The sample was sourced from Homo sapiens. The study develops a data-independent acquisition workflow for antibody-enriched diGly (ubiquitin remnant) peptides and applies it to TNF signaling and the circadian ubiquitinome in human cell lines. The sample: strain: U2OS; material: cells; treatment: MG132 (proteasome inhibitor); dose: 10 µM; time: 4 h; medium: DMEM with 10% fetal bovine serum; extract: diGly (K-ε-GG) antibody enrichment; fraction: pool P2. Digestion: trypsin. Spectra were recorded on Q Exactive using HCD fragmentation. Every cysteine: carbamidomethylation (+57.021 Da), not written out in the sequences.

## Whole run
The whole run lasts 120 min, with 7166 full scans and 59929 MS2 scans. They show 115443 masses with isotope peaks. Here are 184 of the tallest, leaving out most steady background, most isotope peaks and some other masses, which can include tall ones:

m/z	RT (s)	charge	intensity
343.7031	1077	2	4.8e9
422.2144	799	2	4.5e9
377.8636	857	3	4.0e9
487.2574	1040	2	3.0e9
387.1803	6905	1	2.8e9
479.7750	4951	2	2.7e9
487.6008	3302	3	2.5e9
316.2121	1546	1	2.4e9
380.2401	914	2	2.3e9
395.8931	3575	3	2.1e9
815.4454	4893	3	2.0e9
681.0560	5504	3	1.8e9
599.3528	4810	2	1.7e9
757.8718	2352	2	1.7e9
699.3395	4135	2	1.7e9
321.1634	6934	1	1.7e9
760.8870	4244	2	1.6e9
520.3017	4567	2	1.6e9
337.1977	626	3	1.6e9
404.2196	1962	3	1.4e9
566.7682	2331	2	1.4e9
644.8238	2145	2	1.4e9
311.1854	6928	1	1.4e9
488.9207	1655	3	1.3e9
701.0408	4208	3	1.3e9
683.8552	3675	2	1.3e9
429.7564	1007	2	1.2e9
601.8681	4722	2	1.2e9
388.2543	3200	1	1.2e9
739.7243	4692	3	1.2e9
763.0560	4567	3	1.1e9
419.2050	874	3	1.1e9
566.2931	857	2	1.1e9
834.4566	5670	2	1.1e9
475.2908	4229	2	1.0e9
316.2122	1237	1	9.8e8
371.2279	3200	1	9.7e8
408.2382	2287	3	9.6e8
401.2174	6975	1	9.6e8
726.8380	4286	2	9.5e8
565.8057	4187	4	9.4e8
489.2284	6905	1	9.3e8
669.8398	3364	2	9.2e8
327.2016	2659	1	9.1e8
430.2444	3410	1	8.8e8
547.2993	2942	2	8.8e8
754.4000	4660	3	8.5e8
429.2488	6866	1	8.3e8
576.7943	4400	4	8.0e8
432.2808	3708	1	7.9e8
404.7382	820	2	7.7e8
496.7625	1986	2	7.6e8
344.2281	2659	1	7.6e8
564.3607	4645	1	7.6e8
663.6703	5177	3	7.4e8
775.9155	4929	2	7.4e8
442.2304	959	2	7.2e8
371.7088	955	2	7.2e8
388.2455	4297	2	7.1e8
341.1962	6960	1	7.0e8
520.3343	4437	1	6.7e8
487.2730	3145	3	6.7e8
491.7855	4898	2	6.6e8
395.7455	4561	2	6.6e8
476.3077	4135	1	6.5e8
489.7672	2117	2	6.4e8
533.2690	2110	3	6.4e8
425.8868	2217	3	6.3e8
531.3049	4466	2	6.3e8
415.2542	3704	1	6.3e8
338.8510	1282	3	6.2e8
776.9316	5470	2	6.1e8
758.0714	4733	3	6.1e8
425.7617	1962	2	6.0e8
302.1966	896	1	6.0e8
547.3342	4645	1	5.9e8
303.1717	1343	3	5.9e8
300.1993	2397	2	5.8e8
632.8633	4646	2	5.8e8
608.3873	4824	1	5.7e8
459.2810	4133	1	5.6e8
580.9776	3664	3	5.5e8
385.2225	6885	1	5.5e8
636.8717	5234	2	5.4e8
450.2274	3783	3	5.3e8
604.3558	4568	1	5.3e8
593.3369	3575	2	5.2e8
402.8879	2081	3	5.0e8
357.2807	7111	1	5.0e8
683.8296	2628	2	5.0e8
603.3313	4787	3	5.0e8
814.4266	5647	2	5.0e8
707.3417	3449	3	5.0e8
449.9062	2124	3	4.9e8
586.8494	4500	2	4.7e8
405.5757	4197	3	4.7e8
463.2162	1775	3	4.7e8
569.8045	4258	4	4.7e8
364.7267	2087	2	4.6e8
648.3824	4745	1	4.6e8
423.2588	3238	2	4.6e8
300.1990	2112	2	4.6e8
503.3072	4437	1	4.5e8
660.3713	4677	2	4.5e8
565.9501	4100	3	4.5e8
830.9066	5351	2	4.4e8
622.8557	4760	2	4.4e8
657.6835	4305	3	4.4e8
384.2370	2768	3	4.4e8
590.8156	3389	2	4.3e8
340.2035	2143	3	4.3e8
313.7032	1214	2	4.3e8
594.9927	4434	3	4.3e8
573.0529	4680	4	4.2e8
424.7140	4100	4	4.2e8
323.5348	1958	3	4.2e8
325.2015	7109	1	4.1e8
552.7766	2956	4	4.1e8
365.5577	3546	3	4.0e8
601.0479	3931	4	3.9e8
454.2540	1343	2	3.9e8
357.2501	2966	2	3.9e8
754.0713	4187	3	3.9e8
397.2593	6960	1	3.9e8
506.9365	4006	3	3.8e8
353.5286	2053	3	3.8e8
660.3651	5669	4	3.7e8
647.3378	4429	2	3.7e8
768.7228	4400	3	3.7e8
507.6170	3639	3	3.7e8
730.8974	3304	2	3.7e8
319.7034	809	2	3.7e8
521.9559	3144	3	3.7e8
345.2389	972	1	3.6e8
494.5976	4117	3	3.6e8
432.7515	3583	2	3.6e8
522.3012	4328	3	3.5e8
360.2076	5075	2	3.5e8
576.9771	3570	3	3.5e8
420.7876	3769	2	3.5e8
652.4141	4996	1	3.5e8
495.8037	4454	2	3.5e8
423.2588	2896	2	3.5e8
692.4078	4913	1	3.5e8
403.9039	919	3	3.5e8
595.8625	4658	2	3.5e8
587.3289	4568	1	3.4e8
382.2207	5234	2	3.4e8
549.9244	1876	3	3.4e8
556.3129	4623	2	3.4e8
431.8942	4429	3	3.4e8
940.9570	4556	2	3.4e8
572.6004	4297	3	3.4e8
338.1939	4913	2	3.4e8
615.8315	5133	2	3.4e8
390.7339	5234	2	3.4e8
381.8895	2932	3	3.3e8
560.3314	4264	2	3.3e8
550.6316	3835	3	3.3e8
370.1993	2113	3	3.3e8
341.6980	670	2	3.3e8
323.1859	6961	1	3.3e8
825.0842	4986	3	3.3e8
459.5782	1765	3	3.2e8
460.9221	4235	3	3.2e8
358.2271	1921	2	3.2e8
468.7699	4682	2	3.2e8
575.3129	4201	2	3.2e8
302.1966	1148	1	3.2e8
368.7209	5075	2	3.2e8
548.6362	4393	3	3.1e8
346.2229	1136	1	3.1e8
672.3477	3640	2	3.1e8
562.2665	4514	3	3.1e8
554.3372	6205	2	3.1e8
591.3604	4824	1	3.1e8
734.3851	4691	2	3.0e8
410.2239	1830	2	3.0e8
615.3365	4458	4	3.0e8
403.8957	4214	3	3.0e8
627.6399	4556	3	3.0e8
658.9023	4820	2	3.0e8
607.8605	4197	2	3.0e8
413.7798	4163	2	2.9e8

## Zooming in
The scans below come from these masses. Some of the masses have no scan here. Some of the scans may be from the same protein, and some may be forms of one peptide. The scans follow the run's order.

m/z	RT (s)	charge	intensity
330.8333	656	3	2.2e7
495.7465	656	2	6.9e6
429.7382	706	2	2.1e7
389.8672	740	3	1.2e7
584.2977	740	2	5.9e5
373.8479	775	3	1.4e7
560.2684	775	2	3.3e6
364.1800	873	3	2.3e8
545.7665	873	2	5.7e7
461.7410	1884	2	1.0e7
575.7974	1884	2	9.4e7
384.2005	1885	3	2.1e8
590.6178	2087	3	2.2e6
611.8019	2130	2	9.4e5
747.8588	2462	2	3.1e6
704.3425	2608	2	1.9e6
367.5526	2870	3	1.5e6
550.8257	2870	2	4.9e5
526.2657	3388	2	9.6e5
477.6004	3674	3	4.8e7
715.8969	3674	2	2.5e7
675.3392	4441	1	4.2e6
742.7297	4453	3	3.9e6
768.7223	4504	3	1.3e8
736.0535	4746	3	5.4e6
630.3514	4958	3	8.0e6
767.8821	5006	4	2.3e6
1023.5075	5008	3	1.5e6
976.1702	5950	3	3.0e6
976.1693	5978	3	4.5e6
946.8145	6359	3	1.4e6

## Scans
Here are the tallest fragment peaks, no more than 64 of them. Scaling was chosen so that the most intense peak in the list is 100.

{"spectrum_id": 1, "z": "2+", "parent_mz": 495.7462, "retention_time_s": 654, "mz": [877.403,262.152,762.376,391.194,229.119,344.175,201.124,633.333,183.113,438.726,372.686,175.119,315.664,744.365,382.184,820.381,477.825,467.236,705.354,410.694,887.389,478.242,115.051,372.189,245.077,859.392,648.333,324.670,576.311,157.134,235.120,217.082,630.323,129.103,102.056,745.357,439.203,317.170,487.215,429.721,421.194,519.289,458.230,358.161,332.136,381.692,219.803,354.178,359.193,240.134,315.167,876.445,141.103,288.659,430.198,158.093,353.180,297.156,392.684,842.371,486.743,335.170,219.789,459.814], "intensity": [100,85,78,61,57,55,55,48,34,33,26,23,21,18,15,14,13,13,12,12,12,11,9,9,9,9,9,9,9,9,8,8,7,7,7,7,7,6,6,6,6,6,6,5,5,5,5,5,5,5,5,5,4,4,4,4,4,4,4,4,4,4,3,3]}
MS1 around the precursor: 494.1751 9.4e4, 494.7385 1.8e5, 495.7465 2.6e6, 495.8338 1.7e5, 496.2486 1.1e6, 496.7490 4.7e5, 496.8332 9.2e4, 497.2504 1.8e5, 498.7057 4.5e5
Fragment assignments: y1 +R = 175.119 | y2 +S = 262.152 | y3 +E = 391.194 | y4 +K(gg) = 633.333 | y4^2 = 317.170 | y5 +E = 762.376 | y5^2 = 381.692 | y6 +D = 877.403 | y6^2 = 439.203 | b2 +LD = 229.119 | b3 +E = 358.161 | y1-17 = 158.093 | y5-18 = 744.365 | y5-18^2 = 372.686 | y6-18 = 859.392 | y6-18^2 = 430.198 | a2 = 201.124 | precursor-18^2 = 486.743 | internal-ES = 217.082 | internal-DE = 245.077 | internal-EK(gg)-18 = 354.178 | internal-EK(gg) = 372.189 | internal-DEK(gg) = 487.215 | immonium E = 102.056
Proposed peptide: LDEK(gg)ESR - 0.99
Protein: Isoform 2 of 5'-AMP-activated protein kinase catalytic subunit alpha-1 (PRKAA1, Q13131-2) (or a close relative)

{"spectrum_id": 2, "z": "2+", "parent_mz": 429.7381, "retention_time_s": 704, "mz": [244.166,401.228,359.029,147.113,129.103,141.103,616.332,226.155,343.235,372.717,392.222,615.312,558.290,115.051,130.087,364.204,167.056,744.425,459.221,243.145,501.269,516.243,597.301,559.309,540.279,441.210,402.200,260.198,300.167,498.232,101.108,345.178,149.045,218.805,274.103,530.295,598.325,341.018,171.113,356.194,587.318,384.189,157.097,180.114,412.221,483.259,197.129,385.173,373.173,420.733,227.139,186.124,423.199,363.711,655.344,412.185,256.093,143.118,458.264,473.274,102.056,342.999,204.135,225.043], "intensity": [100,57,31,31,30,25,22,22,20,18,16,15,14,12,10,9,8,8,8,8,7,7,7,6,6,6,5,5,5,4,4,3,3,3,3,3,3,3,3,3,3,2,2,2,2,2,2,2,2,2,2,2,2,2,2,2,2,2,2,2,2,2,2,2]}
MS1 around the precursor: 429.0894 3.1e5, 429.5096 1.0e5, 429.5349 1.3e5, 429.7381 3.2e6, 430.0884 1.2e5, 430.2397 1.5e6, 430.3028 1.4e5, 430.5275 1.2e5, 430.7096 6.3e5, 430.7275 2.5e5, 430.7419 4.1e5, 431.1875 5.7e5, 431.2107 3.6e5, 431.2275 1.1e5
Fragment assignments: y1 +K = 147.113 | y2 +P = 244.166 | y3 +V = 343.235 | y4 +D = 458.264 | y5 +T = 559.309 | y6 +G = 616.332 | b2 +K(gg)G = 300.167 | b4 +TD = 516.243 | b5 +V = 615.312 | y1-18 = 129.103 | y1-17 = 130.087 | y2-18 = 226.155 | y2-17 = 227.139 | y6-18 = 598.325 | b3-17 = 384.189 | b4-18 = 498.232 | b5-18 = 597.301 | a5 = 587.318 | precursor-18^2 = 420.733 | internal-GTD-18 = 256.093 | internal-GTD = 274.103 | internal-GTDV = 373.173 | immonium K = 101.108
Proposed peptide: K(gg)GTDVPK - 0.99
Protein: Annexin A2 (ANXA2, P07355) (or a close relative)

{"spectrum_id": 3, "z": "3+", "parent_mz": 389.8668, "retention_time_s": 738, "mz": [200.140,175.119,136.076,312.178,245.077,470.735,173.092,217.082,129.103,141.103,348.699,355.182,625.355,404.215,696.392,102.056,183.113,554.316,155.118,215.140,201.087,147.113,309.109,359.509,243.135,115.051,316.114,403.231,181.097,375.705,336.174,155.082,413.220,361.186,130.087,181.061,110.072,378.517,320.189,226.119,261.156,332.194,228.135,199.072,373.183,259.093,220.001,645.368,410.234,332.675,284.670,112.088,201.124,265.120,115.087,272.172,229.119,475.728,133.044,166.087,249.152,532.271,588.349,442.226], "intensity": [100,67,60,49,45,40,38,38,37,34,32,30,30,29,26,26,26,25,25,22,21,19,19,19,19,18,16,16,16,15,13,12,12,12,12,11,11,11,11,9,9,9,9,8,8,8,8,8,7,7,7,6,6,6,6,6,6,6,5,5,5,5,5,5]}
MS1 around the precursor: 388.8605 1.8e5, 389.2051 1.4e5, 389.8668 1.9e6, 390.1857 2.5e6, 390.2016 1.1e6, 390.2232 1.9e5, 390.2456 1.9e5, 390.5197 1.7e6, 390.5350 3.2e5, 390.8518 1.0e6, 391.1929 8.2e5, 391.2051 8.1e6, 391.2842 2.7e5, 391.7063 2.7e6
Fragment assignments: y1 +R = 175.119 | y2 +H = 312.178 | y3 +K(gg) = 554.316 | y4 +A = 625.355 | y5 +A = 696.392 | y5^2 = 348.699 | y6^2 +E = 413.220 | y7^2 +D = 470.735 | b2 +NI = 228.135 | y6-18^2 = 404.215 | a2 = 200.140 | internal-DEA = 316.114 | immonium E = 102.056 | immonium H = 110.072 | immonium R-17 = 112.088
Proposed peptide: NIDEAAK(gg)HR - 0.99
Protein: Glycylpeptide N-tetradecanoyltransferase 2 (NMT2, O60551)

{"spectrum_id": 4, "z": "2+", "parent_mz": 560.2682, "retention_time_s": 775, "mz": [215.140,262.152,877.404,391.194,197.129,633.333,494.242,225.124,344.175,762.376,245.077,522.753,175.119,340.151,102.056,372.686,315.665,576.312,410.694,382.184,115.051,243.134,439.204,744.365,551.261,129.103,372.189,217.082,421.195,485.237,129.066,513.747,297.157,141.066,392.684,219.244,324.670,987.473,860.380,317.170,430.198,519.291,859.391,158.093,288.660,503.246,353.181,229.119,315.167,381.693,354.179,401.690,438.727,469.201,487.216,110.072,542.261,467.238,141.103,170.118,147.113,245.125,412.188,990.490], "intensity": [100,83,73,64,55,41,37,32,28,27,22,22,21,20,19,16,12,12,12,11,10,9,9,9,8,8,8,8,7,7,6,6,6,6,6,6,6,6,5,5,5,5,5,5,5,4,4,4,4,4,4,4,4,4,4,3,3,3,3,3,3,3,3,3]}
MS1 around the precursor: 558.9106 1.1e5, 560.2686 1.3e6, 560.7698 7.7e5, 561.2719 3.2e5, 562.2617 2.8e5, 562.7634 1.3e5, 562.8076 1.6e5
Compared with scan 1, this peptide measures about 129.04 Da heavier. The peaks in common include that scan's y2, y3, y4, y4^2, y5, y5^2, y6 and y6^2.
Fragment assignments: y1 +R = 175.119 | y2 +S = 262.152 | y3 +E = 391.194 | y4 +K(gg) = 633.333 | y4^2 = 317.170 | y5 +E = 762.376 | y5^2 = 381.693 | y6 +D = 877.404 | y6^2 = 439.204 | y7 +L = 990.490 | b2 +EL = 243.134 | y1-17 = 158.093 | y2-17 = 245.125 | y5-18 = 744.365 | y5-18^2 = 372.686 | y6-18 = 859.391 | y6-17 = 860.380 | y6-18^2 = 430.198 | b2-18 = 225.124 | b3-18 = 340.151 | a1 = 102.056 | a2 = 215.140 | precursor-18^2 = 551.261 | internal-ES = 217.082 | internal-LD = 229.119 | internal-DE = 245.077 | internal-EK(gg)-18 = 354.179 | internal-EK(gg) = 372.189 | internal-DEK(gg) = 487.216
Proposed peptide: ELDEK(gg)ESR - 0.99
Protein: Isoform 2 of 5'-AMP-activated protein kinase catalytic subunit alpha-1 (PRKAA1, Q13131-2)

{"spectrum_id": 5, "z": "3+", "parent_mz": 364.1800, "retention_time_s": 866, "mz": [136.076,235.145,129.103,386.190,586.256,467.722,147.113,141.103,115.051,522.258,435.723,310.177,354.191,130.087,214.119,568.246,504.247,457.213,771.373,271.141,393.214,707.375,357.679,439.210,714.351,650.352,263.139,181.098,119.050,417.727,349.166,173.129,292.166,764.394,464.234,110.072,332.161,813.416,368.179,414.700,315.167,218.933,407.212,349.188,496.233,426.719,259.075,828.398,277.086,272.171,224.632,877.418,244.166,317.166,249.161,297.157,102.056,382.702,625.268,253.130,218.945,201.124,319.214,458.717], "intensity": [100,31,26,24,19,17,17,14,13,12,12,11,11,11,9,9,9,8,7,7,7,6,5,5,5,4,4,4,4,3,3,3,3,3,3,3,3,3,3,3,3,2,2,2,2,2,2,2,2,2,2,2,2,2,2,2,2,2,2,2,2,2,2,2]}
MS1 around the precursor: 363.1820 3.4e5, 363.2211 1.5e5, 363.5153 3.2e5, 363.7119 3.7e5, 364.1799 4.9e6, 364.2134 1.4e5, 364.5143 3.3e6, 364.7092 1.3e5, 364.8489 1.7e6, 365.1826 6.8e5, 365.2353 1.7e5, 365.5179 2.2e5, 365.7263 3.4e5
Fragment assignments: y1 +K = 147.113 | y2 +Y = 310.177 | y3 +M(ox) = 457.213 | y4 +E = 586.256 | y5 +K(gg) = 828.398 | y5^2 = 414.700 | y6^2 +Y = 496.233 | b2 +VY = 263.139 | y1-18 = 129.103 | y1-17 = 130.087 | y2-18 = 292.166 | y3-64 = 393.214 | y4-64 = 522.258 | y4-18 = 568.246 | y5-64 = 764.394 | y5-64^2 = 382.702 | y6-64^2 = 464.234 | a2 = 235.145 | internal-EM(ox)-18 = 259.075 | internal-EM(ox) = 277.086 | immonium E = 102.056 | immonium Y = 136.076
Proposed peptide: VYK(gg)EM(ox)YK - 0.99
Protein: Annexin A2 (ANXA2, P07355) (or a close relative)

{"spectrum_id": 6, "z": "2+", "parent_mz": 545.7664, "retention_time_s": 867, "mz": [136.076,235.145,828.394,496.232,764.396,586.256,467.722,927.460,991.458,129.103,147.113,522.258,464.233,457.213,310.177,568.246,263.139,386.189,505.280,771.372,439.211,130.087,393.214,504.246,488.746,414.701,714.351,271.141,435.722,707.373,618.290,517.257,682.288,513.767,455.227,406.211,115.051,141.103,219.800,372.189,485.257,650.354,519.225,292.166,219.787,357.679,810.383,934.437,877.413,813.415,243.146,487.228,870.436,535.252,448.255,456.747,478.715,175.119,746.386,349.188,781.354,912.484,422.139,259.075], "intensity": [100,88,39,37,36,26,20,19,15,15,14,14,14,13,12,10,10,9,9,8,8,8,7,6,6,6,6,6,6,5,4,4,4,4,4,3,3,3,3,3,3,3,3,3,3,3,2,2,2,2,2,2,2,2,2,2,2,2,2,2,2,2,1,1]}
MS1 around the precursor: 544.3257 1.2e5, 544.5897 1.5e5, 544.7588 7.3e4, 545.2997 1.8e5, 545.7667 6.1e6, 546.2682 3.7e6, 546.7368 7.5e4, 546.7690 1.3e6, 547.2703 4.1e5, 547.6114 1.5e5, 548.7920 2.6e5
Same neutral mass as scan 5, in a different charge state and at about the same time. Shared peaks include that scan's b2, y1, y2, y3, y4, y5, y5^2 and y6^2.
Fragment assignments: y1 +K = 147.113 | y2 +Y = 310.177 | y3 +M(ox) = 457.213 | y4 +E = 586.256 | y5 +K(gg) = 828.394 | y5^2 = 414.701 | y6 +Y = 991.458 | y6^2 = 496.232 | b2 +VY = 263.139 | b3 +K(gg) = 505.280 | b5 +EM(ox) = 781.354 | y1-18 = 129.103 | y1-17 = 130.087 | y2-18 = 292.166 | y3-64 = 393.214 | y4-64 = 522.258 | y4-18 = 568.246 | y5-64 = 764.396 | y5-18 = 810.383 | y6-64 = 927.460 | y6-64^2 = 464.233 | y6-18^2 = 487.228 | a2 = 235.145 | precursor-64^2 = 513.767 | internal-K(gg)E = 372.189 | internal-YK(gg) = 406.211 | internal-K(gg)EM(ox) = 519.225 | internal-YK(gg)E = 535.252 | internal-YK(gg)EM(ox) = 682.288 | immonium Y = 136.076
Proposed peptide: VYK(gg)EM(ox)YK - 0.99
Protein: Annexin A2 (ANXA2, P07355) (or a close relative)

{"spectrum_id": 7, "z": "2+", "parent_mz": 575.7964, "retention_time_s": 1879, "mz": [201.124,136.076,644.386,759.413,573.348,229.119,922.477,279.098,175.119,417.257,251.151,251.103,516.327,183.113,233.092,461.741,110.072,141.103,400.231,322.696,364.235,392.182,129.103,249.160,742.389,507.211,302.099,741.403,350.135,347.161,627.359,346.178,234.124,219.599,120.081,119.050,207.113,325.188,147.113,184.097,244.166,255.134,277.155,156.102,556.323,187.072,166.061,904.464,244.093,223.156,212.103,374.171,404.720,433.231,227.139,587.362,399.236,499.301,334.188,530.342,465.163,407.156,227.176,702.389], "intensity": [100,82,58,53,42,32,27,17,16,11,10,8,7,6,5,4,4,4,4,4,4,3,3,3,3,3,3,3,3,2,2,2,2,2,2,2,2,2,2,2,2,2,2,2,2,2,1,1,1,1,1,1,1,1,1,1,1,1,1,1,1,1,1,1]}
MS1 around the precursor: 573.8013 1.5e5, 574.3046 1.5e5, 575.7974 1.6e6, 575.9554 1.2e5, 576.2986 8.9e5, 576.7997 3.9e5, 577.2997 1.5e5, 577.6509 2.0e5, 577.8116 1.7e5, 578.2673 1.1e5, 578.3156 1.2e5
Fragment assignments: y1 +R = 175.119 | y2 +K(gg) = 417.257 | y3 +V = 516.327 | y4 +G = 573.348 | y5 +A = 644.386 | y5^2 = 322.696 | y6 +D = 759.413 | y7 +Y = 922.477 | y7^2 = 461.741 | b2 +DL = 229.119 | b3 +Y = 392.182 | b4 +D = 507.211 | y2-17 = 400.231 | y3-17 = 499.301 | y4-17 = 556.323 | y5-17 = 627.359 | y6-18 = 741.403 | y6-17 = 742.389 | y7-18 = 904.464 | b3-18 = 374.171 | a2 = 201.124 | internal-DA = 187.072 | internal-DAG = 244.093 | internal-LY-28 = 249.160 | internal-YD-28 = 251.103 | internal-LY = 277.155 | internal-YD = 279.098 | internal-YDA = 350.135 | internal-GVK(gg) = 399.236 | internal-YDAG = 407.156 | immonium Y = 136.076
Proposed peptide: DLYDAGVK(gg)R - 0.99
Protein: Annexin A2 (ANXA2, P07355) (or a close relative)

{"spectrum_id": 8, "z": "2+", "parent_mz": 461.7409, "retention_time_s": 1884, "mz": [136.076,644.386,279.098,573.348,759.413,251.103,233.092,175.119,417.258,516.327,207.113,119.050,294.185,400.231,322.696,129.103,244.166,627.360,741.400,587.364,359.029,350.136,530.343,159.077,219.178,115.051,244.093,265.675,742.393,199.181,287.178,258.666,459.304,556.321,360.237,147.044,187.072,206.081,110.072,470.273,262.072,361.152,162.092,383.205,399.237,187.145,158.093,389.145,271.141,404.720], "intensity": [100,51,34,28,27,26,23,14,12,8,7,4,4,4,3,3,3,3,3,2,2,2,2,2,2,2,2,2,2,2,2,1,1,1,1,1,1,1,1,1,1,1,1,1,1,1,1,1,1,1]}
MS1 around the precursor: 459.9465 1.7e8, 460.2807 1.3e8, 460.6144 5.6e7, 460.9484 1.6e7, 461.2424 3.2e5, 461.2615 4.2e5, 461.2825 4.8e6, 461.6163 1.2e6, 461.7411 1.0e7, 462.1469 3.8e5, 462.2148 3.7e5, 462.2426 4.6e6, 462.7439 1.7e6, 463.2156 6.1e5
Against scan 7, this peptide measures about 228.11 Da lighter. The two peak together, so the shorter may have broken off the longer in the ion source. The peaks in common include scan 7's y1, y2, y3, y4, y5, y5^2 and y6. Shifted by that mass: scan 7's b4 to 279.098 (b2 here).
Fragment assignments: y1 +R = 175.119 | y2 +K(gg) = 417.258 | y3 +V = 516.327 | y4 +G = 573.348 | y4^2 = 287.178 | y5 +A = 644.386 | y5^2 = 322.696 | y6 +D = 759.413 | b2 +YD = 279.098 | b3 +A = 350.136 | y1-17 = 158.093 | y2-17 = 400.231 | y4-17 = 556.321 | y5-17 = 627.360 | y6-18 = 741.400 | y6-17 = 742.393 | b4-18 = 389.145 | a2 = 251.103 | internal-DA-28 = 159.077 | internal-DA = 187.072 | internal-DAG = 244.093 | internal-GVK(gg) = 399.237 | internal-AGVK(gg) = 470.273 | immonium Y = 136.076
Proposed peptide: YDAGVK(gg)R - 0.99
Protein: Annexin A2 (ANXA2, P07355) (or a close relative)

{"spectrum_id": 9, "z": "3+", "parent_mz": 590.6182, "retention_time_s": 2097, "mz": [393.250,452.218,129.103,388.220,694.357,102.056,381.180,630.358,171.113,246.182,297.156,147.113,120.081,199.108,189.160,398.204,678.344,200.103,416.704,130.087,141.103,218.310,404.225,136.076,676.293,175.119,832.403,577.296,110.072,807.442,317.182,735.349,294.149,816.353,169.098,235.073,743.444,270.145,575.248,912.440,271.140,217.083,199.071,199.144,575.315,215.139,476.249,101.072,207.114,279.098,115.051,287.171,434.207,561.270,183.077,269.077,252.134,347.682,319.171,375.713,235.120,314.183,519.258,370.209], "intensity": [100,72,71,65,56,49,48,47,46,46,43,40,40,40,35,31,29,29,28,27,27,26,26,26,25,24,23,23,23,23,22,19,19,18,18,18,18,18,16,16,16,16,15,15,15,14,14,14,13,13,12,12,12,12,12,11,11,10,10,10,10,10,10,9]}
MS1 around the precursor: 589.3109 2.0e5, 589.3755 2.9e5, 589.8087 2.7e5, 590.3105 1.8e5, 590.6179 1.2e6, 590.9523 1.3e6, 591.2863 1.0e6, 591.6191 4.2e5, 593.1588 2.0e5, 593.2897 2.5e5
Fragment assignments: y1 +K = 147.113 | y2 +M(ox) = 294.149 | y3 +S = 381.180 | y4 +A = 452.218 | y5 +K(gg) = 694.357 | y5^2 = 347.682 | y6 +L = 807.442 | y6^2 = 404.225 | b2 +TP = 199.108 | b3 +A = 270.145 | b4 +Q = 398.204 | b5 +Y = 561.270 | b6 +D = 676.293 | y1-18 = 129.103 | y1-17 = 130.087 | y3-64 = 317.182 | y4-64 = 388.220 | y4-18 = 434.207 | y5-64 = 630.358 | y6-64 = 743.444 | b3-18 = 252.134 | b8-18 = 816.353 | a2 = 171.113 | a4 = 370.209 | internal-PAQ = 297.156 | internal-PAQYD = 575.248 | immonium Q = 101.072 | immonium E = 102.056 | immonium Y = 136.076
Proposed peptide: TPAQYDASELK(gg)ASM(ox)K - 0.99
Protein: Annexin A2 (ANXA2, P07355) (or a close relative)

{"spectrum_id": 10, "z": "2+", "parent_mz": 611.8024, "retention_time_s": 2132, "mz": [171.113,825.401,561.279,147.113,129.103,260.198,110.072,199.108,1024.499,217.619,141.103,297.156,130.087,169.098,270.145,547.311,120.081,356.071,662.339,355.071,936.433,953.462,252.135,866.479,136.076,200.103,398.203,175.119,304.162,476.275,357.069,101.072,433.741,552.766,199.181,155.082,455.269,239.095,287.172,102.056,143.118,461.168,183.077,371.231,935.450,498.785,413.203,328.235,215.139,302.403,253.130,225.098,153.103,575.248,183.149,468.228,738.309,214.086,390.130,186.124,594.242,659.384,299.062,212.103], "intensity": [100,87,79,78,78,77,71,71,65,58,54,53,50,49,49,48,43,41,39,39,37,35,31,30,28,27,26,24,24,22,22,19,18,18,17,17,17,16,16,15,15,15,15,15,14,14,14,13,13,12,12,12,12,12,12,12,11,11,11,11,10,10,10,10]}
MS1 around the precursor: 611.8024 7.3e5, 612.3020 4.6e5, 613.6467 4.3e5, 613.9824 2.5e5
Compared with scan 9, the neutral mass is about 547.24 Da lighter. Shared peaks include that scan's b2, b3, b4 and y1. Shifted by that mass: scan 9's y6 to 260.198 (y2 here).
Fragment assignments: y1 +K = 147.113 | y2 +L = 260.198 | y4 +SE = 476.275 | y5 +A = 547.311 | y6 +D = 662.339 | y7 +Y = 825.401 | y7^2 = 413.203 | y8 +Q = 953.462 | y9 +A = 1024.499 | y10^2 +P = 561.279 | b2 +TP = 199.108 | b3 +A = 270.145 | b4 +Q = 398.203 | y1-18 = 129.103 | y1-17 = 130.087 | y3-18 = 371.231 | y8-18 = 935.450 | y8-17 = 936.433 | y8-18^2 = 468.228 | y10-17^2 = 552.766 | b3-18 = 252.135 | a2 = 171.113 | internal-PA-28 = 141.103 | internal-PA = 169.098 | internal-AQ = 200.103 | internal-PAQ = 297.156 | internal-PAQYD = 575.248 | immonium Q = 101.072 | immonium E = 102.056 | immonium Y = 136.076
Proposed peptide: TPAQYDASELK - 0.99
Protein: Annexin A2 (ANXA2, P07355) (or a close relative)

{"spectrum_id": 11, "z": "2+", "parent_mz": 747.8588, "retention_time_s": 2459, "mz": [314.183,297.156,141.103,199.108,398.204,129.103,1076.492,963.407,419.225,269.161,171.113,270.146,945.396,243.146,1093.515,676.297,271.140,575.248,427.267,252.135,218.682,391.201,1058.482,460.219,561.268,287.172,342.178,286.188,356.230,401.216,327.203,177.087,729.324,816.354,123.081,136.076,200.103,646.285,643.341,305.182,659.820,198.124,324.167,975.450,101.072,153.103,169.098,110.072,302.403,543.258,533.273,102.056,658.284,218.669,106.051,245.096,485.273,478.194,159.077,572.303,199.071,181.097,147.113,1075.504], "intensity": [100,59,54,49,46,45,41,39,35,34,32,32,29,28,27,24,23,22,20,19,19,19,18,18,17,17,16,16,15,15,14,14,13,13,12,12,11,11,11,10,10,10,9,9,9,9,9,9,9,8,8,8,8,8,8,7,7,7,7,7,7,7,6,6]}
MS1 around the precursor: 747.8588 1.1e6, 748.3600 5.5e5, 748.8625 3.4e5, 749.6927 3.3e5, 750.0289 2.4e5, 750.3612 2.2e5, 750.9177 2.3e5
Relative to scan 10, this peptide measures about 272.11 Da heavier. Shared peaks include that scan's b2, b3 and b4. Moved by the same mass: that scan's y1 to 419.225 (y3 here).
Fragment assignments: y1 +S = 106.051 | y2 +A = 177.087 | y3 +K(gg) = 419.225 | b2 +TP = 199.108 | b3 +A = 270.146 | b4 +Q = 398.204 | b5 +Y = 561.268 | b6 +D = 676.297 | b9 +ASE = 963.407 | b10 +L = 1076.492 | b11^2 +K(gg) = 659.820 | y2-18 = 159.077 | y3-18 = 401.216 | y5-18 = 643.341 | b2-18 = 181.097 | b3-18 = 252.135 | b5-18 = 543.258 | b6-18 = 658.284 | b7-18 = 729.324 | b8-18 = 816.354 | b9-18 = 945.396 | b10-18 = 1058.482 | a2 = 171.113 | a5 = 533.273 | internal-PA-28 = 141.103 | internal-PA = 169.098 | internal-AQ = 200.103 | internal-K(gg)A-28 = 286.188 | internal-PAQ = 297.156 | internal-K(gg)A = 314.183 | internal-LK(gg) = 356.230 | internal-LK(gg)A = 427.267 | internal-PAQY = 460.219 | internal-AQYD = 478.194 | internal-ELK(gg) = 485.273 | internal-SELK(gg) = 572.303 | internal-PAQYD = 575.248 | internal-PAQYDA = 646.285 | immonium Q = 101.072 | immonium E = 102.056 | immonium Y = 136.076
Proposed peptide: TPAQYDASELK(gg)AS - 0.99
Protein: Annexin A2 (ANXA2, P07355) (or a close relative)

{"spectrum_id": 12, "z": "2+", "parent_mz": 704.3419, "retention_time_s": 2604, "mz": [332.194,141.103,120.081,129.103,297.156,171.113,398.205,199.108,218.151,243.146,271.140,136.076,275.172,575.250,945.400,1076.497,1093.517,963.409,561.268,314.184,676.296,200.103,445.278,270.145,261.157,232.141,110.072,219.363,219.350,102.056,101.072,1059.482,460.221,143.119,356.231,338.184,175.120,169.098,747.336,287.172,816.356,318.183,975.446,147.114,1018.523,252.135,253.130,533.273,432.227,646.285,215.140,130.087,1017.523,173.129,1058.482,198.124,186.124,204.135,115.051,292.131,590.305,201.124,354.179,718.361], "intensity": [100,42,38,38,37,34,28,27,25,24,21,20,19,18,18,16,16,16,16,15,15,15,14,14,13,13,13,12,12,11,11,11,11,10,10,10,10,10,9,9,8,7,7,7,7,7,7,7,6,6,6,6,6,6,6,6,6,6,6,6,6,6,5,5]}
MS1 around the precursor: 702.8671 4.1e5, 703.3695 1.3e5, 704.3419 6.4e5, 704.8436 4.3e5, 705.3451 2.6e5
Against scan 11, the neutral mass is about 87.03 Da lighter. Recurring here: that scan's b2, b3, b4, b5, b6, b9 and b10. Shifted by that mass: scan 11's y3 to 332.194 (y2 here).
Fragment assignments: y2 +K(gg)A = 332.194 | y3 +L = 445.278 | b2 +TP = 199.108 | b3 +A = 270.145 | b4 +Q = 398.205 | b5 +Y = 561.268 | b6 +D = 676.296 | b7 +A = 747.336 | b9 +SE = 963.409 | b10 +L = 1076.497 | y2-18 = 314.184 | b3-18 = 252.135 | b8-18 = 816.356 | b9-18 = 945.400 | b10-18 = 1058.482 | a2 = 171.113 | a5 = 533.273 | internal-PAQ = 297.156 | internal-PAQY = 460.221 | internal-PAQYD = 575.250 | internal-PAQYDA = 646.285 | immonium Q = 101.072 | immonium E = 102.056 | immonium Y = 136.076
Proposed peptide: TPAQYDASELK(gg)A - 0.99
Protein: Annexin A2 (ANXA2, P07355) (or a close relative)

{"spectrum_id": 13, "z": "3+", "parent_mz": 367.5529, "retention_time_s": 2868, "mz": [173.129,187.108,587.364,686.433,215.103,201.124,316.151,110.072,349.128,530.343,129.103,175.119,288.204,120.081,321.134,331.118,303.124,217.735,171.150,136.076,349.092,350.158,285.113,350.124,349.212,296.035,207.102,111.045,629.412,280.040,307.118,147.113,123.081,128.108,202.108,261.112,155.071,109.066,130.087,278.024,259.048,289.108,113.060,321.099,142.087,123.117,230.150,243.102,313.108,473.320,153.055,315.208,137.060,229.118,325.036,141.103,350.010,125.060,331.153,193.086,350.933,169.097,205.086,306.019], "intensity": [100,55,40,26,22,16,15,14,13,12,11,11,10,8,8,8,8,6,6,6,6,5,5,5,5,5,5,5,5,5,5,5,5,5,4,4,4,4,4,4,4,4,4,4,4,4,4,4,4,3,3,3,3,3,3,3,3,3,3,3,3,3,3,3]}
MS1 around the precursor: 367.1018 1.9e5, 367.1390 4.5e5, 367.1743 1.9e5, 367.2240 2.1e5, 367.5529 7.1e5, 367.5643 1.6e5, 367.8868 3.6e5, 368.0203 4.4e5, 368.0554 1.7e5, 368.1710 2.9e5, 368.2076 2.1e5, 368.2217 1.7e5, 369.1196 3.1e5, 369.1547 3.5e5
Fragment assignments: y1 +R = 175.119 | y2 +I = 288.204 | y3 +K(gg) = 530.343 | y4 +G = 587.364 | y5 +V = 686.433 | b2 +SL = 201.124 | b3 +D = 316.151 | a2 = 173.129 | internal-DV-28 = 187.108 | internal-DV = 215.103 | internal-LD = 229.118
Proposed peptide: SLDVVGK(gg)IR - 0.99
Protein: Isoform 2 of 5'-AMP-activated protein kinase catalytic subunit alpha-1 (PRKAA1, Q13131-2) (or a close relative)

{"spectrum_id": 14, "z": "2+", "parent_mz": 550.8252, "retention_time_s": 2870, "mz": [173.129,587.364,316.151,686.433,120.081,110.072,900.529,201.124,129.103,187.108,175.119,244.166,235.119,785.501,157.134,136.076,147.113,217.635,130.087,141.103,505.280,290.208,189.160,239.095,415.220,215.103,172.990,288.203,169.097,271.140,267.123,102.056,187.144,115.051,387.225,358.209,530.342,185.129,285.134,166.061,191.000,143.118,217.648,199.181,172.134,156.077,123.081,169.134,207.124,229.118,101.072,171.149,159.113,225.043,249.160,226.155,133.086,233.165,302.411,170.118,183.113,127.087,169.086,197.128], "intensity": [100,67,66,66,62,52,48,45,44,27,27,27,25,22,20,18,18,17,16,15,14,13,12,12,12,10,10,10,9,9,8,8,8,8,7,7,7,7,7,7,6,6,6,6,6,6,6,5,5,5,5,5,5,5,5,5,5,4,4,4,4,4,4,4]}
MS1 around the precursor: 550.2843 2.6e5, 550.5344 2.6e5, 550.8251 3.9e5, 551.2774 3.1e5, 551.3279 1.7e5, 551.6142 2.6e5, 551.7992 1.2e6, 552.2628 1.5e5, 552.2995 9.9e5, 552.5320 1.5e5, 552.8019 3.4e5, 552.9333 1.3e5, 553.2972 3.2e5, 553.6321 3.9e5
The same neutral mass as scan 13, in a different charge state and at about the same time. Recurring here: that scan's b2, b3, y1, y2, y3, y4 and y5.
Fragment assignments: y1 +R = 175.119 | y2 +I = 288.203 | y3 +K(gg) = 530.342 | y4 +G = 587.364 | y5 +V = 686.433 | y6 +V = 785.501 | y7 +D = 900.529 | b2 +SL = 201.124 | b3 +D = 316.151 | b4 +V = 415.220 | b2-18 = 183.113 | a2 = 173.129 | a4 = 387.225 | internal-DV-28 = 187.108 | internal-DV = 215.103 | internal-LD = 229.118
Proposed peptide: SLDVVGK(gg)IR - 0.99
Protein: Isoform 2 of 5'-AMP-activated protein kinase catalytic subunit alpha-1 (PRKAA1, Q13131-2) (or a close relative)

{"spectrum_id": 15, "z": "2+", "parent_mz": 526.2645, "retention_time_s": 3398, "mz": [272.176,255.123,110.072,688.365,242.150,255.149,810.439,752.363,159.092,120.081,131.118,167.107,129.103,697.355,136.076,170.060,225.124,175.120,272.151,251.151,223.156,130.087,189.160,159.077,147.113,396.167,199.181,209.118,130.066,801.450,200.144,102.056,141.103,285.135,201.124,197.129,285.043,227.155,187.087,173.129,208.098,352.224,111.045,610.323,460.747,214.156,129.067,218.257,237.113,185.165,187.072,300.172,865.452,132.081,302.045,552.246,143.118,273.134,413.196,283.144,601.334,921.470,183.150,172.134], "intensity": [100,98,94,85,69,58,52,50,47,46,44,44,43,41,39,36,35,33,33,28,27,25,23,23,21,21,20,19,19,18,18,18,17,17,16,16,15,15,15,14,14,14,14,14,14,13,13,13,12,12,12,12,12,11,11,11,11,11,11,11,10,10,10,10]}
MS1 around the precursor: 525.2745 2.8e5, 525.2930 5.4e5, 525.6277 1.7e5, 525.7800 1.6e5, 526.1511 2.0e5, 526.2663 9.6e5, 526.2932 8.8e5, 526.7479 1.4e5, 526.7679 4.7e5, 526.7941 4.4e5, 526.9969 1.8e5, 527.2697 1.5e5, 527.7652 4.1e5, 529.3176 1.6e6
Fragment assignments: y1 +R = 175.120 | y4 +M(ox)TE = 552.246 | y6 +SI = 752.363 | y7 +I = 865.452 | b2 +WI = 300.172 | y5-64 = 601.334 | y6-64 = 688.365 | y7-64 = 801.450 | a2 = 272.176 | immonium E = 102.056 | immonium W = 159.092
Proposed peptide: WISIM(ox)TER - 0.60
Protein: Annexin A2 (ANXA2, P07355) (or a close relative), if the peptide is right

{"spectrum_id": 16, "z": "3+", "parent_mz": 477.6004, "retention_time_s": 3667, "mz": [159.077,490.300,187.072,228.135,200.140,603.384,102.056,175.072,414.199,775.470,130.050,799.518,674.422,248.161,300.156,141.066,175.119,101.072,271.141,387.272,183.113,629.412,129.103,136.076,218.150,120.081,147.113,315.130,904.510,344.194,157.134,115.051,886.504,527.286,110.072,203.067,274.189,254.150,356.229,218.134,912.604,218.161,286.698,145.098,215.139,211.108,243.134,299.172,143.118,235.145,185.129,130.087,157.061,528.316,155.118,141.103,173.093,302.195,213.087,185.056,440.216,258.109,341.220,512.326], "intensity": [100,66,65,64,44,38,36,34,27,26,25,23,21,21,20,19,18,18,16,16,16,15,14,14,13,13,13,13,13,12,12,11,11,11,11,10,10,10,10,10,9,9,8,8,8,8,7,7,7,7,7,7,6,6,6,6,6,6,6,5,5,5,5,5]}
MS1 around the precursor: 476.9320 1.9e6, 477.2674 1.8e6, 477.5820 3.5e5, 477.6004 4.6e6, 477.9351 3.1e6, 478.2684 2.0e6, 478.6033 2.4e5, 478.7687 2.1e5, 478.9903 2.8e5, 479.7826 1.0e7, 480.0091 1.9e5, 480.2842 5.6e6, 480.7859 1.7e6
Fragment assignments: y1 +K = 147.113 | y2 +T = 248.161 | y3 +K(gg) = 490.300 | y4 +I = 603.384 | y4^2 = 302.195 | y5 +A = 674.422 | y6 +T = 775.470 | y7 +E = 904.510 | b2 +DA = 187.072 | b3 +L = 300.156 | b4 +N = 414.199 | b5 +I = 527.286 | y1-18 = 129.103 | y1-17 = 130.087 | y7-18 = 886.504 | a2 = 159.077 | internal-TA-28 = 145.098 | internal-AL-28 = 157.134 | internal-TA = 173.093 | internal-AL = 185.129 | internal-LN-28 = 200.140 | internal-IE-28 = 215.139 | internal-LN = 228.135 | internal-IE = 243.134 | internal-ALN = 299.172 | internal-LNI = 341.220 | internal-K(gg)T = 344.194 | internal-IK(gg) = 356.229 | internal-TAIK(gg) = 528.316 | immonium E = 102.056
Proposed peptide: DALNIETAIK(gg)TK - 0.99
Protein: Annexin A2 (ANXA2, P07355) (or a close relative)

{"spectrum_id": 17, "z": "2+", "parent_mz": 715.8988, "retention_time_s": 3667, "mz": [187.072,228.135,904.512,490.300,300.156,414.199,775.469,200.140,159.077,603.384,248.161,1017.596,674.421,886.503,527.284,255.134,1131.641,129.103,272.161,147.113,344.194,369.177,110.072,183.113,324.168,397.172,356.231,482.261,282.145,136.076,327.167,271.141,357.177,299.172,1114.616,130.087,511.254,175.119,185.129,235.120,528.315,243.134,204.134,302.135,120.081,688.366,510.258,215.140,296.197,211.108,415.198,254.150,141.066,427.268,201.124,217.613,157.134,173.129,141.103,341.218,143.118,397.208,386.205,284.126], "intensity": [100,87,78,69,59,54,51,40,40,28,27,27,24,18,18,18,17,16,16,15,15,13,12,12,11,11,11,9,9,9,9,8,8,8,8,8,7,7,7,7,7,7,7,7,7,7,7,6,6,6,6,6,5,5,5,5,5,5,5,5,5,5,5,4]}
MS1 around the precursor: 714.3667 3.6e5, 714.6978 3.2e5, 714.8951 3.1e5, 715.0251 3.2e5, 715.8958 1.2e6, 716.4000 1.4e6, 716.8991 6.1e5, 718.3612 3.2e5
The same neutral mass as scan 16, in a different charge state and at about the same time. The peaks in common include that scan's b5, y1, y2, y3, y4, y5, y6 and y7.
Fragment assignments: y1 +K = 147.113 | y2 +T = 248.161 | y3 +K(gg) = 490.300 | y4 +I = 603.384 | y5 +A = 674.421 | y6 +T = 775.469 | y7 +E = 904.512 | y8 +I = 1017.596 | y9 +N = 1131.641 | b2 +DA = 187.072 | b3 +L = 300.156 | b4 +N = 414.199 | b5 +I = 527.284 | y1-18 = 129.103 | y1-17 = 130.087 | y7-18 = 886.503 | y9-17 = 1114.616 | b3-18 = 282.145 | b4-17 = 397.172 | b5-17 = 510.258 | a2 = 159.077 | a3 = 272.161 | a4 = 386.205 | internal-AL-28 = 157.134 | internal-AL = 185.129 | internal-LN-28 = 200.140 | internal-IE-28 = 215.140 | internal-LN = 228.135 | internal-IE = 243.134 | internal-ETA-18 = 284.126 | internal-ALN = 299.172 | internal-ETA = 302.135 | internal-LNI = 341.218 | internal-K(gg)T = 344.194 | internal-IK(gg) = 356.231 | internal-NIE = 357.177 | internal-AIK(gg) = 427.268 | internal-TAIK(gg) = 528.315
Proposed peptide: DALNIETAIK(gg)TK - 0.99
Protein: Annexin A2 (ANXA2, P07355) (or a close relative)

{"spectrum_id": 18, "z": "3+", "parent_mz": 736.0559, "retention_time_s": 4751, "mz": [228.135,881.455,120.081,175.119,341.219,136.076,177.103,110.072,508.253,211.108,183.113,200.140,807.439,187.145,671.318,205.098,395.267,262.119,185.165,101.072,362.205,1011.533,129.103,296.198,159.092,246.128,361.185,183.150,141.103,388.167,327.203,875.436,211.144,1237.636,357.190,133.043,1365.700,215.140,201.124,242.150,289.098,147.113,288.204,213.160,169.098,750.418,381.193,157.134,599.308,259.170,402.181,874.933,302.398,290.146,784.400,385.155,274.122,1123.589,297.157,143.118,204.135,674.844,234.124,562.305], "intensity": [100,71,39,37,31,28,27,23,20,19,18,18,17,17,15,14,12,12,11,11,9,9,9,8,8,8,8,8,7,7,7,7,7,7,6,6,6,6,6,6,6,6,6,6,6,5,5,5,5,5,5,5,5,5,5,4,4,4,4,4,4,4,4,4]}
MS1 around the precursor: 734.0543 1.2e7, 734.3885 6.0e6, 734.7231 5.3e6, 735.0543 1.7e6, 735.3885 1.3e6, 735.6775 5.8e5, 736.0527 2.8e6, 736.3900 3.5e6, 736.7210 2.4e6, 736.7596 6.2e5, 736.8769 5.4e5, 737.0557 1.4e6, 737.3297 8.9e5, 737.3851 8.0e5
Fragment assignments: y1 +R = 175.119 | y2 +D = 290.146 | y3 +A = 361.185 | y4 +F = 508.253 | y5 +Y = 671.318 | y6 +L = 784.400 | y7 +P = 881.455 | y8 +K(gg) = 1123.589 | y8^2 = 562.305 | y9 +N = 1237.636 | y10 +Q = 1365.700 | b2 +LN = 228.135 | b3 +L = 341.219 | y10-17^2 = 674.844 | y13-18^2 = 874.933 | b2-17 = 211.108 | a2 = 200.140 | internal-PL-28 = 183.150 | internal-LV-28 = 185.165 | internal-PL = 211.144 | internal-LV = 213.160 | internal-IQ = 242.150 | internal-CI-28 = 246.128 | internal-CI = 274.122 | internal-QC = 289.098 | internal-NLV = 327.203 | internal-NK(gg) = 357.190 | internal-VQC = 388.167 | internal-QCI = 402.181 | immonium Q = 101.072 | immonium F = 120.081 | immonium C(cam) = 133.043 | immonium Y = 136.076 | y13-18^2 isotope = 875.436
Proposed peptide: LNLVQCIQNK(gg)PLYFADR - 0.99
Protein: Annexin A2 (ANXA2, P07355)

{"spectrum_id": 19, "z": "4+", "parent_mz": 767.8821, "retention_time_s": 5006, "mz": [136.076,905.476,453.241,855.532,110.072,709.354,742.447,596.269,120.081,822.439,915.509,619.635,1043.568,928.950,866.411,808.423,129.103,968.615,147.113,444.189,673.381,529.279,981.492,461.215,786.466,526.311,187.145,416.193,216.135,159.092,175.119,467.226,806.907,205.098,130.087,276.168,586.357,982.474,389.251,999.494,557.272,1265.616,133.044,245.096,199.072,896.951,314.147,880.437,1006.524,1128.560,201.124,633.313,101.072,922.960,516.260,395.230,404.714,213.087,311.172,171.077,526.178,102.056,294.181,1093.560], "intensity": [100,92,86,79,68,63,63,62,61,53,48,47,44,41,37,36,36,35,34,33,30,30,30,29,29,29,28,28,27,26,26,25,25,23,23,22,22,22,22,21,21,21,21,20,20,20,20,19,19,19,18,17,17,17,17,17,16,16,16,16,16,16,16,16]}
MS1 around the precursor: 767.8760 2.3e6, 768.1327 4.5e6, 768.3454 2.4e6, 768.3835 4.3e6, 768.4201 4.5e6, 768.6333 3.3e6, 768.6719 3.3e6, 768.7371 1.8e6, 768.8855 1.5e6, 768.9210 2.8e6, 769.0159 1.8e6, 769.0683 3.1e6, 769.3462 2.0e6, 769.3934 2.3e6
Fragment assignments: y1 +K = 147.113 | y8 = 808.423 | y8^2 = 404.714 | y9 +P = 905.476 | y9^2 = 453.241 | y10 +T = 1006.524 | y11 +S = 1093.560 | y17^2 = 866.411 | y18^2 +L = 922.960 | b4 = 467.226 | b5 +E = 596.269 | b6 +I = 709.354 | b7 +L = 822.439 | b8 +C = 982.474 | y1-18 = 129.103 | y1-17 = 130.087 | b2-18 = 213.087 | a1 = 102.056 | internal-LCK(gg) = 516.260 | immonium H = 110.072 | immonium C(cam) = 133.044 | immonium Y = 136.076
Proposed peptide: (ac)-STVHEILCK(gg)LSLEGDHSTPPSAYGSVK - 0.90
Protein: Annexin A2 (ANXA2, P07355) (or a close relative)
Likely co-fragmented peptide: ESDDPM(ox)AYIHFTAEGEVTFK [z=3] - y2 = 294.181 | y3 = 395.230 | y9 = 981.492 | y10 = 1128.560 | y11 = 1265.616

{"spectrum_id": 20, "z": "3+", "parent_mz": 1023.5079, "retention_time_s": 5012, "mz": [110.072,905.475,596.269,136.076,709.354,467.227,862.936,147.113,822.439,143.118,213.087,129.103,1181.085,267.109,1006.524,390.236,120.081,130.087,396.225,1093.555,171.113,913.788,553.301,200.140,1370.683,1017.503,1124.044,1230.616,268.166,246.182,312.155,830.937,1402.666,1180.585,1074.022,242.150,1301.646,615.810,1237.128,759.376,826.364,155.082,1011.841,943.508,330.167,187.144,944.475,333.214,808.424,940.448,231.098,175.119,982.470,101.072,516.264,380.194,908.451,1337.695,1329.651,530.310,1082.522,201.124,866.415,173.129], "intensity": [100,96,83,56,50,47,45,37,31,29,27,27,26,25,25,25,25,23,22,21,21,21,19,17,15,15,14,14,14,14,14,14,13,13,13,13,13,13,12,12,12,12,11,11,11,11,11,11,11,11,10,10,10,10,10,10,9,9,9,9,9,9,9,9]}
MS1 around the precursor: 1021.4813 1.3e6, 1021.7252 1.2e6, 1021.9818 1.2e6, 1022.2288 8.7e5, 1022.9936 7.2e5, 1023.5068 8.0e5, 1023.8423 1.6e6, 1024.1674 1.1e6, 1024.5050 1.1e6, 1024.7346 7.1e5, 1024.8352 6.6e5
Same neutral mass as scan 19, at another charge and at about the same time. The peaks in common include scan 19's b7, b8, y1, y8, y9, y10, y11 and y17^2.
Fragment assignments: y1 +K = 147.113 | y2 +V = 246.182 | y3 +S = 333.214 | y4 +G = 390.236 | y5 +Y = 553.301 | y8 +PSA = 808.424 | y9 +P = 905.475 | y10 +T = 1006.524 | y11 +S = 1093.555 | y12 +H = 1230.616 | y12^2 = 615.810 | y14 +GD = 1402.666 | y17^2 +SLE = 866.415 | y20^2 +CK(gg)L = 1124.044 | y21^2 +L = 1180.585 | y22^2 +I = 1237.128 | y23^2 +E = 1301.646 | y24^3 +H = 913.788 | b2 +(ac)-ST = 231.098 | b3 +V = 330.167 | b4 +H = 467.227 | b5 +E = 596.269 | b6 +I = 709.354 | b7 +L = 822.439 | b8 +C = 982.470 | b10 +K(gg)L = 1337.695 | b18^2 = 1082.522 | y1-18 = 129.103 | y1-17 = 130.087 | b2-18 = 213.087 | b3-18 = 312.155 | precursor-18^3 = 1017.503 | internal-TV-28 = 173.129 | internal-TV = 201.124 | internal-HE = 267.109 | internal-HEI = 380.194 | internal-LCK(gg) = 516.264 | immonium H = 110.072 | immonium Y = 136.076 | y21^2 isotope = 1181.085
Proposed peptide: (ac)-STVHEILCK(gg)LSLEGDHSTPPSAYGSVK - 0.99
Protein: Annexin A2 (ANXA2, P07355) (or a close relative)

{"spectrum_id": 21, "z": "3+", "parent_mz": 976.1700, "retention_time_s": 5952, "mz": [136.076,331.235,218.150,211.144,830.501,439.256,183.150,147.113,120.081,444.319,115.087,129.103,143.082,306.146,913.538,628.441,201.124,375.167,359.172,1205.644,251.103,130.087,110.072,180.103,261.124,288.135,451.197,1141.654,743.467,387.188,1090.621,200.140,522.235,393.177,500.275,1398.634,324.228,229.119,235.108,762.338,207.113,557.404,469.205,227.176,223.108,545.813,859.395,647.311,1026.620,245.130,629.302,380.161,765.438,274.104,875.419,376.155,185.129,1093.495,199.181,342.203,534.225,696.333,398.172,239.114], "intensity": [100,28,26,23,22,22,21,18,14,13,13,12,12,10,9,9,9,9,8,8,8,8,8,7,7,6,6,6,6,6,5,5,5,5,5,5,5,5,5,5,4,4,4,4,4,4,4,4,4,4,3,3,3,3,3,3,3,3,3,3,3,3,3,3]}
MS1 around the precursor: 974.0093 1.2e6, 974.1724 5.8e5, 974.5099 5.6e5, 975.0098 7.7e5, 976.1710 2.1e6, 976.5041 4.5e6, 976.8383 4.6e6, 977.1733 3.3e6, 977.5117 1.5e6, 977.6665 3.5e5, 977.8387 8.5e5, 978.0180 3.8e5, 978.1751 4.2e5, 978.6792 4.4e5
Fragment assignments: y1 +K = 147.113 | y2 +A = 218.150 | y3 +L = 331.235 | y4 +I = 444.319 | y5 +L = 557.404 | y6 +A = 628.441 | y7 +D = 743.467 | y8 +S = 830.501 | y10 +LM(ox) = 1090.621 | y10^2 = 545.813 | y11 +D = 1205.644 | b2 +AA = 143.082 | b3 +Y = 306.146 | b4 +S = 393.177 | b12 = 1398.634 | y1-18 = 129.103 | y1-17 = 130.087 | y2-18 = 200.140 | y2-17 = 201.124 | y9-64 = 913.538 | y10-64 = 1026.620 | y11-64 = 1141.654 | b3-18 = 288.135 | b4-18 = 375.167 | b5-18 = 522.235 | a2 = 115.087 | internal-PL-28 = 183.150 | internal-AL = 185.129 | internal-LL-28 = 199.181 | internal-AY-28 = 207.113 | internal-PL = 211.144 | internal-YS-28 = 223.108 | internal-LL = 227.176 | internal-LD = 229.119 | internal-AY = 235.108 | internal-HT = 239.114 | internal-YS = 251.103 | internal-SDA = 274.104 | internal-PLL = 324.228 | internal-LLD = 342.203 | internal-DLM(ox) = 376.155 | internal-YSF-18 = 380.161 | internal-SDAL = 387.188 | internal-YSF = 398.172 | internal-PLLD = 439.256 | internal-HTET = 469.205 | immonium H = 110.072 | immonium F = 120.081 | immonium Y = 136.076
Proposed peptide: AAYSFYNIHTETPLLDLM(ox)SDALILAK - 0.99
Protein: Glycylpeptide N-tetradecanoyltransferase 2 (NMT2, O60551)

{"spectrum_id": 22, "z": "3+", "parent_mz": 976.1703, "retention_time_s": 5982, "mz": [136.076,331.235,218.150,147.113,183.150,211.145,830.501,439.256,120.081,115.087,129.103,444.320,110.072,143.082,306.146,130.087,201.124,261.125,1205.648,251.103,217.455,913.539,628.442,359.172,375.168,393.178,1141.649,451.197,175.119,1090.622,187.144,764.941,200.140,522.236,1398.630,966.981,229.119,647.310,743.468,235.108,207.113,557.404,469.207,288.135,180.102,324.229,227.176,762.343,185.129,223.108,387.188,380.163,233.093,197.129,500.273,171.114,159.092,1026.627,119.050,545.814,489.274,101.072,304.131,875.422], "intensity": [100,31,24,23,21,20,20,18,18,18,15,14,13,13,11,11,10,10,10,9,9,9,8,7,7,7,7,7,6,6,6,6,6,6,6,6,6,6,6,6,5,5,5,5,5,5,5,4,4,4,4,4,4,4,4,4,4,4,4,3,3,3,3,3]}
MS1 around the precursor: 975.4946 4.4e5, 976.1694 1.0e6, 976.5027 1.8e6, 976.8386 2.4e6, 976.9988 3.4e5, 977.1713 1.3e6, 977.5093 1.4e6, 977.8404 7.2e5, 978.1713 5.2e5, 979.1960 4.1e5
The same precursor as scan 21. Shared peaks include that scan's y4, y5, y6, y7, y8, y10, y10^2 and y11.
Fragment assignments: y1 +K = 147.113 | y2 +A = 218.150 | y3 +L = 331.235 | y4 +I = 444.320 | y5 +L = 557.404 | y6 +A = 628.442 | y7 +D = 743.468 | y8 +S = 830.501 | y9^2 +M(ox) = 489.274 | y10 +L = 1090.622 | y10^2 = 545.814 | y11 +D = 1205.648 | y14^2 +PLL = 764.941 | b2 +AA = 143.082 | b3 +Y = 306.146 | b4 +S = 393.178 | b12 = 1398.630 | y1-18 = 129.103 | y1-17 = 130.087 | y2-18 = 200.140 | y2-17 = 201.124 | y9-64 = 913.539 | y10-64 = 1026.627 | y11-64 = 1141.649 | b3-18 = 288.135 | b4-18 = 375.168 | b5-18 = 522.236 | b17-17^2 = 966.981 | a2 = 115.087 | internal-PL-28 = 183.150 | internal-AL = 185.129 | internal-AY-28 = 207.113 | internal-PL = 211.145 | internal-YS-28 = 223.108 | internal-LL = 227.176 | internal-LD = 229.119 | internal-YS-18 = 233.093 | internal-AY = 235.108 | internal-YS = 251.103 | internal-LM(ox) = 261.125 | internal-PLL = 324.229 | internal-SDAL = 387.188 | internal-PLLD = 439.256 | internal-AYSF = 469.207 | immonium H = 110.072 | immonium F = 120.081 | immonium Y = 136.076
Proposed peptide: AAYSFYNIHTETPLLDLM(ox)SDALILAK - 0.99
Protein: Glycylpeptide N-tetradecanoyltransferase 2 (NMT2, O60551)

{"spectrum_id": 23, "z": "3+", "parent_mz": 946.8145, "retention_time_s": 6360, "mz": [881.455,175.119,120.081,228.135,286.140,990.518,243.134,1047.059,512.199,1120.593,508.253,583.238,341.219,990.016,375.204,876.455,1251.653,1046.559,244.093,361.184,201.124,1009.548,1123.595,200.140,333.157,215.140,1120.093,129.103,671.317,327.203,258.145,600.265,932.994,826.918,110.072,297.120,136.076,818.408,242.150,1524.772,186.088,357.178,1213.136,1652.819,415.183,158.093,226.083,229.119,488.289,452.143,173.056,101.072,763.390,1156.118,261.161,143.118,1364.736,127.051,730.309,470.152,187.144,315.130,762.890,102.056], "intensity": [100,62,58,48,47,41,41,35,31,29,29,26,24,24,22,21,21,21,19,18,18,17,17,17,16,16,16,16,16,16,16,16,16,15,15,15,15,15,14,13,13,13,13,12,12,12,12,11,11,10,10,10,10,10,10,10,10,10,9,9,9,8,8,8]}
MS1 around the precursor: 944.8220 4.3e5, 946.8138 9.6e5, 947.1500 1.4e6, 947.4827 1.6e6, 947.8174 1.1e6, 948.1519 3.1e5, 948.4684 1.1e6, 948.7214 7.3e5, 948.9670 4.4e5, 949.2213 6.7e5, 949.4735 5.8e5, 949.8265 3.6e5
Relative to scan 18, the neutral mass is about 632.28 Da heavier. Recurring here: scan 18's y1, y3, y4, y5 and y7.
Fragment assignments: y1 +R = 175.119 | y3 +AD = 361.184 | y4 +F = 508.253 | y5 +Y = 671.317 | y7 +PL = 881.455 | y8 +K = 1009.548 | y9 +N = 1123.595 | y10 +Q = 1251.653 | y11 +I = 1364.736 | y12 +C = 1524.772 | y12^2 = 762.890 | y13 +Q = 1652.819 | y13^2 = 826.918 | y14^2 +V = 876.455 | y15^2 +L = 932.994 | y16^2 +N = 990.016 | y17^2 +L = 1046.559 | y18^2 +F = 1120.093 | b2 +GD = 173.056 | b3 +L = 286.140 | b4 +E = 415.183 | b6 +NA = 600.265 | y1-17 = 158.093 | y13-17^2 = 818.408 | b5-17 = 512.199 | b6-17 = 583.238 | b7-17 = 730.309 | a3 = 258.145 | internal-NA = 186.088 | internal-LN-28 = 200.140 | internal-DL-28 = 201.124 | internal-LE-28 = 215.140 | internal-EN-18 = 226.083 | internal-LN = 228.135 | internal-DL = 229.119 | internal-IQ = 242.150 | internal-LE = 243.134 | internal-EN = 244.093 | internal-FL = 261.161 | internal-ENA-18 = 297.120 | internal-ENA = 315.130 | internal-NLV = 327.203 | internal-NAF = 333.157 | internal-LNL = 341.219 | internal-LEN = 357.178 | internal-FLN = 375.204 | internal-FLNL = 488.289 | immonium Q = 101.072 | immonium E = 102.056 | immonium F = 120.081 | immonium Y = 136.076 | y12^2 isotope = 763.390 | y16^2 isotope = 990.518 | y17^2 isotope = 1047.059 | y18^2 isotope = 1120.593
Proposed peptide: GDLENAFLNLVQCIQNKPLYFADR - 0.99
Protein: Annexin A2 (ANXA2, P07355)

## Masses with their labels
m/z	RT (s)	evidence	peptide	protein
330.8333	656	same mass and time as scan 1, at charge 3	LDEK(gg)ESR	PRKAA1 (or a close relative)
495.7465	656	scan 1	LDEK(gg)ESR	PRKAA1 (or a close relative)
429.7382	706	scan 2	K(gg)GTDVPK	ANXA2 (or a close relative)
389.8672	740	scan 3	NIDEAAK(gg)HR	NMT2
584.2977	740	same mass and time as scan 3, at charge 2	NIDEAAK(gg)HR	NMT2
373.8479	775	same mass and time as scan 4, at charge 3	ELDEK(gg)ESR	PRKAA1
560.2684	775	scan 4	ELDEK(gg)ESR	PRKAA1
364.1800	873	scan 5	VYK(gg)EM(ox)YK	ANXA2 (or a close relative)
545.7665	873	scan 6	VYK(gg)EM(ox)YK	ANXA2 (or a close relative)
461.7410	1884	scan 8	YDAGVK(gg)R	ANXA2 (or a close relative)
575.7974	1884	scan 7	DLYDAGVK(gg)R	ANXA2 (or a close relative)
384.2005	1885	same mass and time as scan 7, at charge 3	DLYDAGVK(gg)R	ANXA2 (or a close relative)
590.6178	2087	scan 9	TPAQYDASELK(gg)ASM(ox)K	ANXA2 (or a close relative)
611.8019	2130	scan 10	TPAQYDASELK	ANXA2 (or a close relative)
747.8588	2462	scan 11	TPAQYDASELK(gg)AS	ANXA2 (or a close relative)
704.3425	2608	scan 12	TPAQYDASELK(gg)A	ANXA2 (or a close relative)
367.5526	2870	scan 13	SLDVVGK(gg)IR	PRKAA1 (or a close relative)
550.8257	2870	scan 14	SLDVVGK(gg)IR	PRKAA1 (or a close relative)
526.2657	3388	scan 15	WISIM(ox)TER (uncertain)	ANXA2 (or a close relative), if the peptide is right
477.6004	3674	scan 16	DALNIETAIK(gg)TK	ANXA2 (or a close relative)
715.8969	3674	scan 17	DALNIETAIK(gg)TK	ANXA2 (or a close relative)
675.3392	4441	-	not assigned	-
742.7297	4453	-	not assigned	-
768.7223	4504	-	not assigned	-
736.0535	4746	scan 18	LNLVQCIQNK(gg)PLYFADR	ANXA2
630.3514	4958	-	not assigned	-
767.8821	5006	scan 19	(ac)-STVHEILCK(gg)LSLEGDHSTPPSAYGSVK	ANXA2 (or a close relative)
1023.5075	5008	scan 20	(ac)-STVHEILCK(gg)LSLEGDHSTPPSAYGSVK	ANXA2 (or a close relative)
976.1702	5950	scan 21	AAYSFYNIHTETPLLDLM(ox)SDALILAK	NMT2
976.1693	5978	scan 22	AAYSFYNIHTETPLLDLM(ox)SDALILAK	NMT2
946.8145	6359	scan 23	GDLENAFLNLVQCIQNKPLYFADR	ANXA2

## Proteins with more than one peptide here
- Scans 1, 4, 13 and 14: 3 peptides of Isoform 2 of 5'-AMP-activated protein kinase catalytic subunit alpha-1 (PRKAA1, Q13131-2). These scans cover residues 65-73 and 136-143 of its 574 residues. 2 of the peptides could also come from a close relative.
- Scans 2, 5, 6, 7, 8, 9, 10, 11, 12, 16, 17, 18, 19, 20 and 23: 12 peptides of Annexin A2 (ANXA2, P07355). These scans cover residues 2-28, 38-49, 105-119, 146-152, 197-212 and 250-273 of its 339 residues. 10 of the peptides could also come from a close relative. Scan 15 may belong here too.
- Scans 3, 21 and 22: 2 peptides of Glycylpeptide N-tetradecanoyltransferase 2 (NMT2, O60551). These scans cover residues 110-118 and 420-445 of its 498 residues.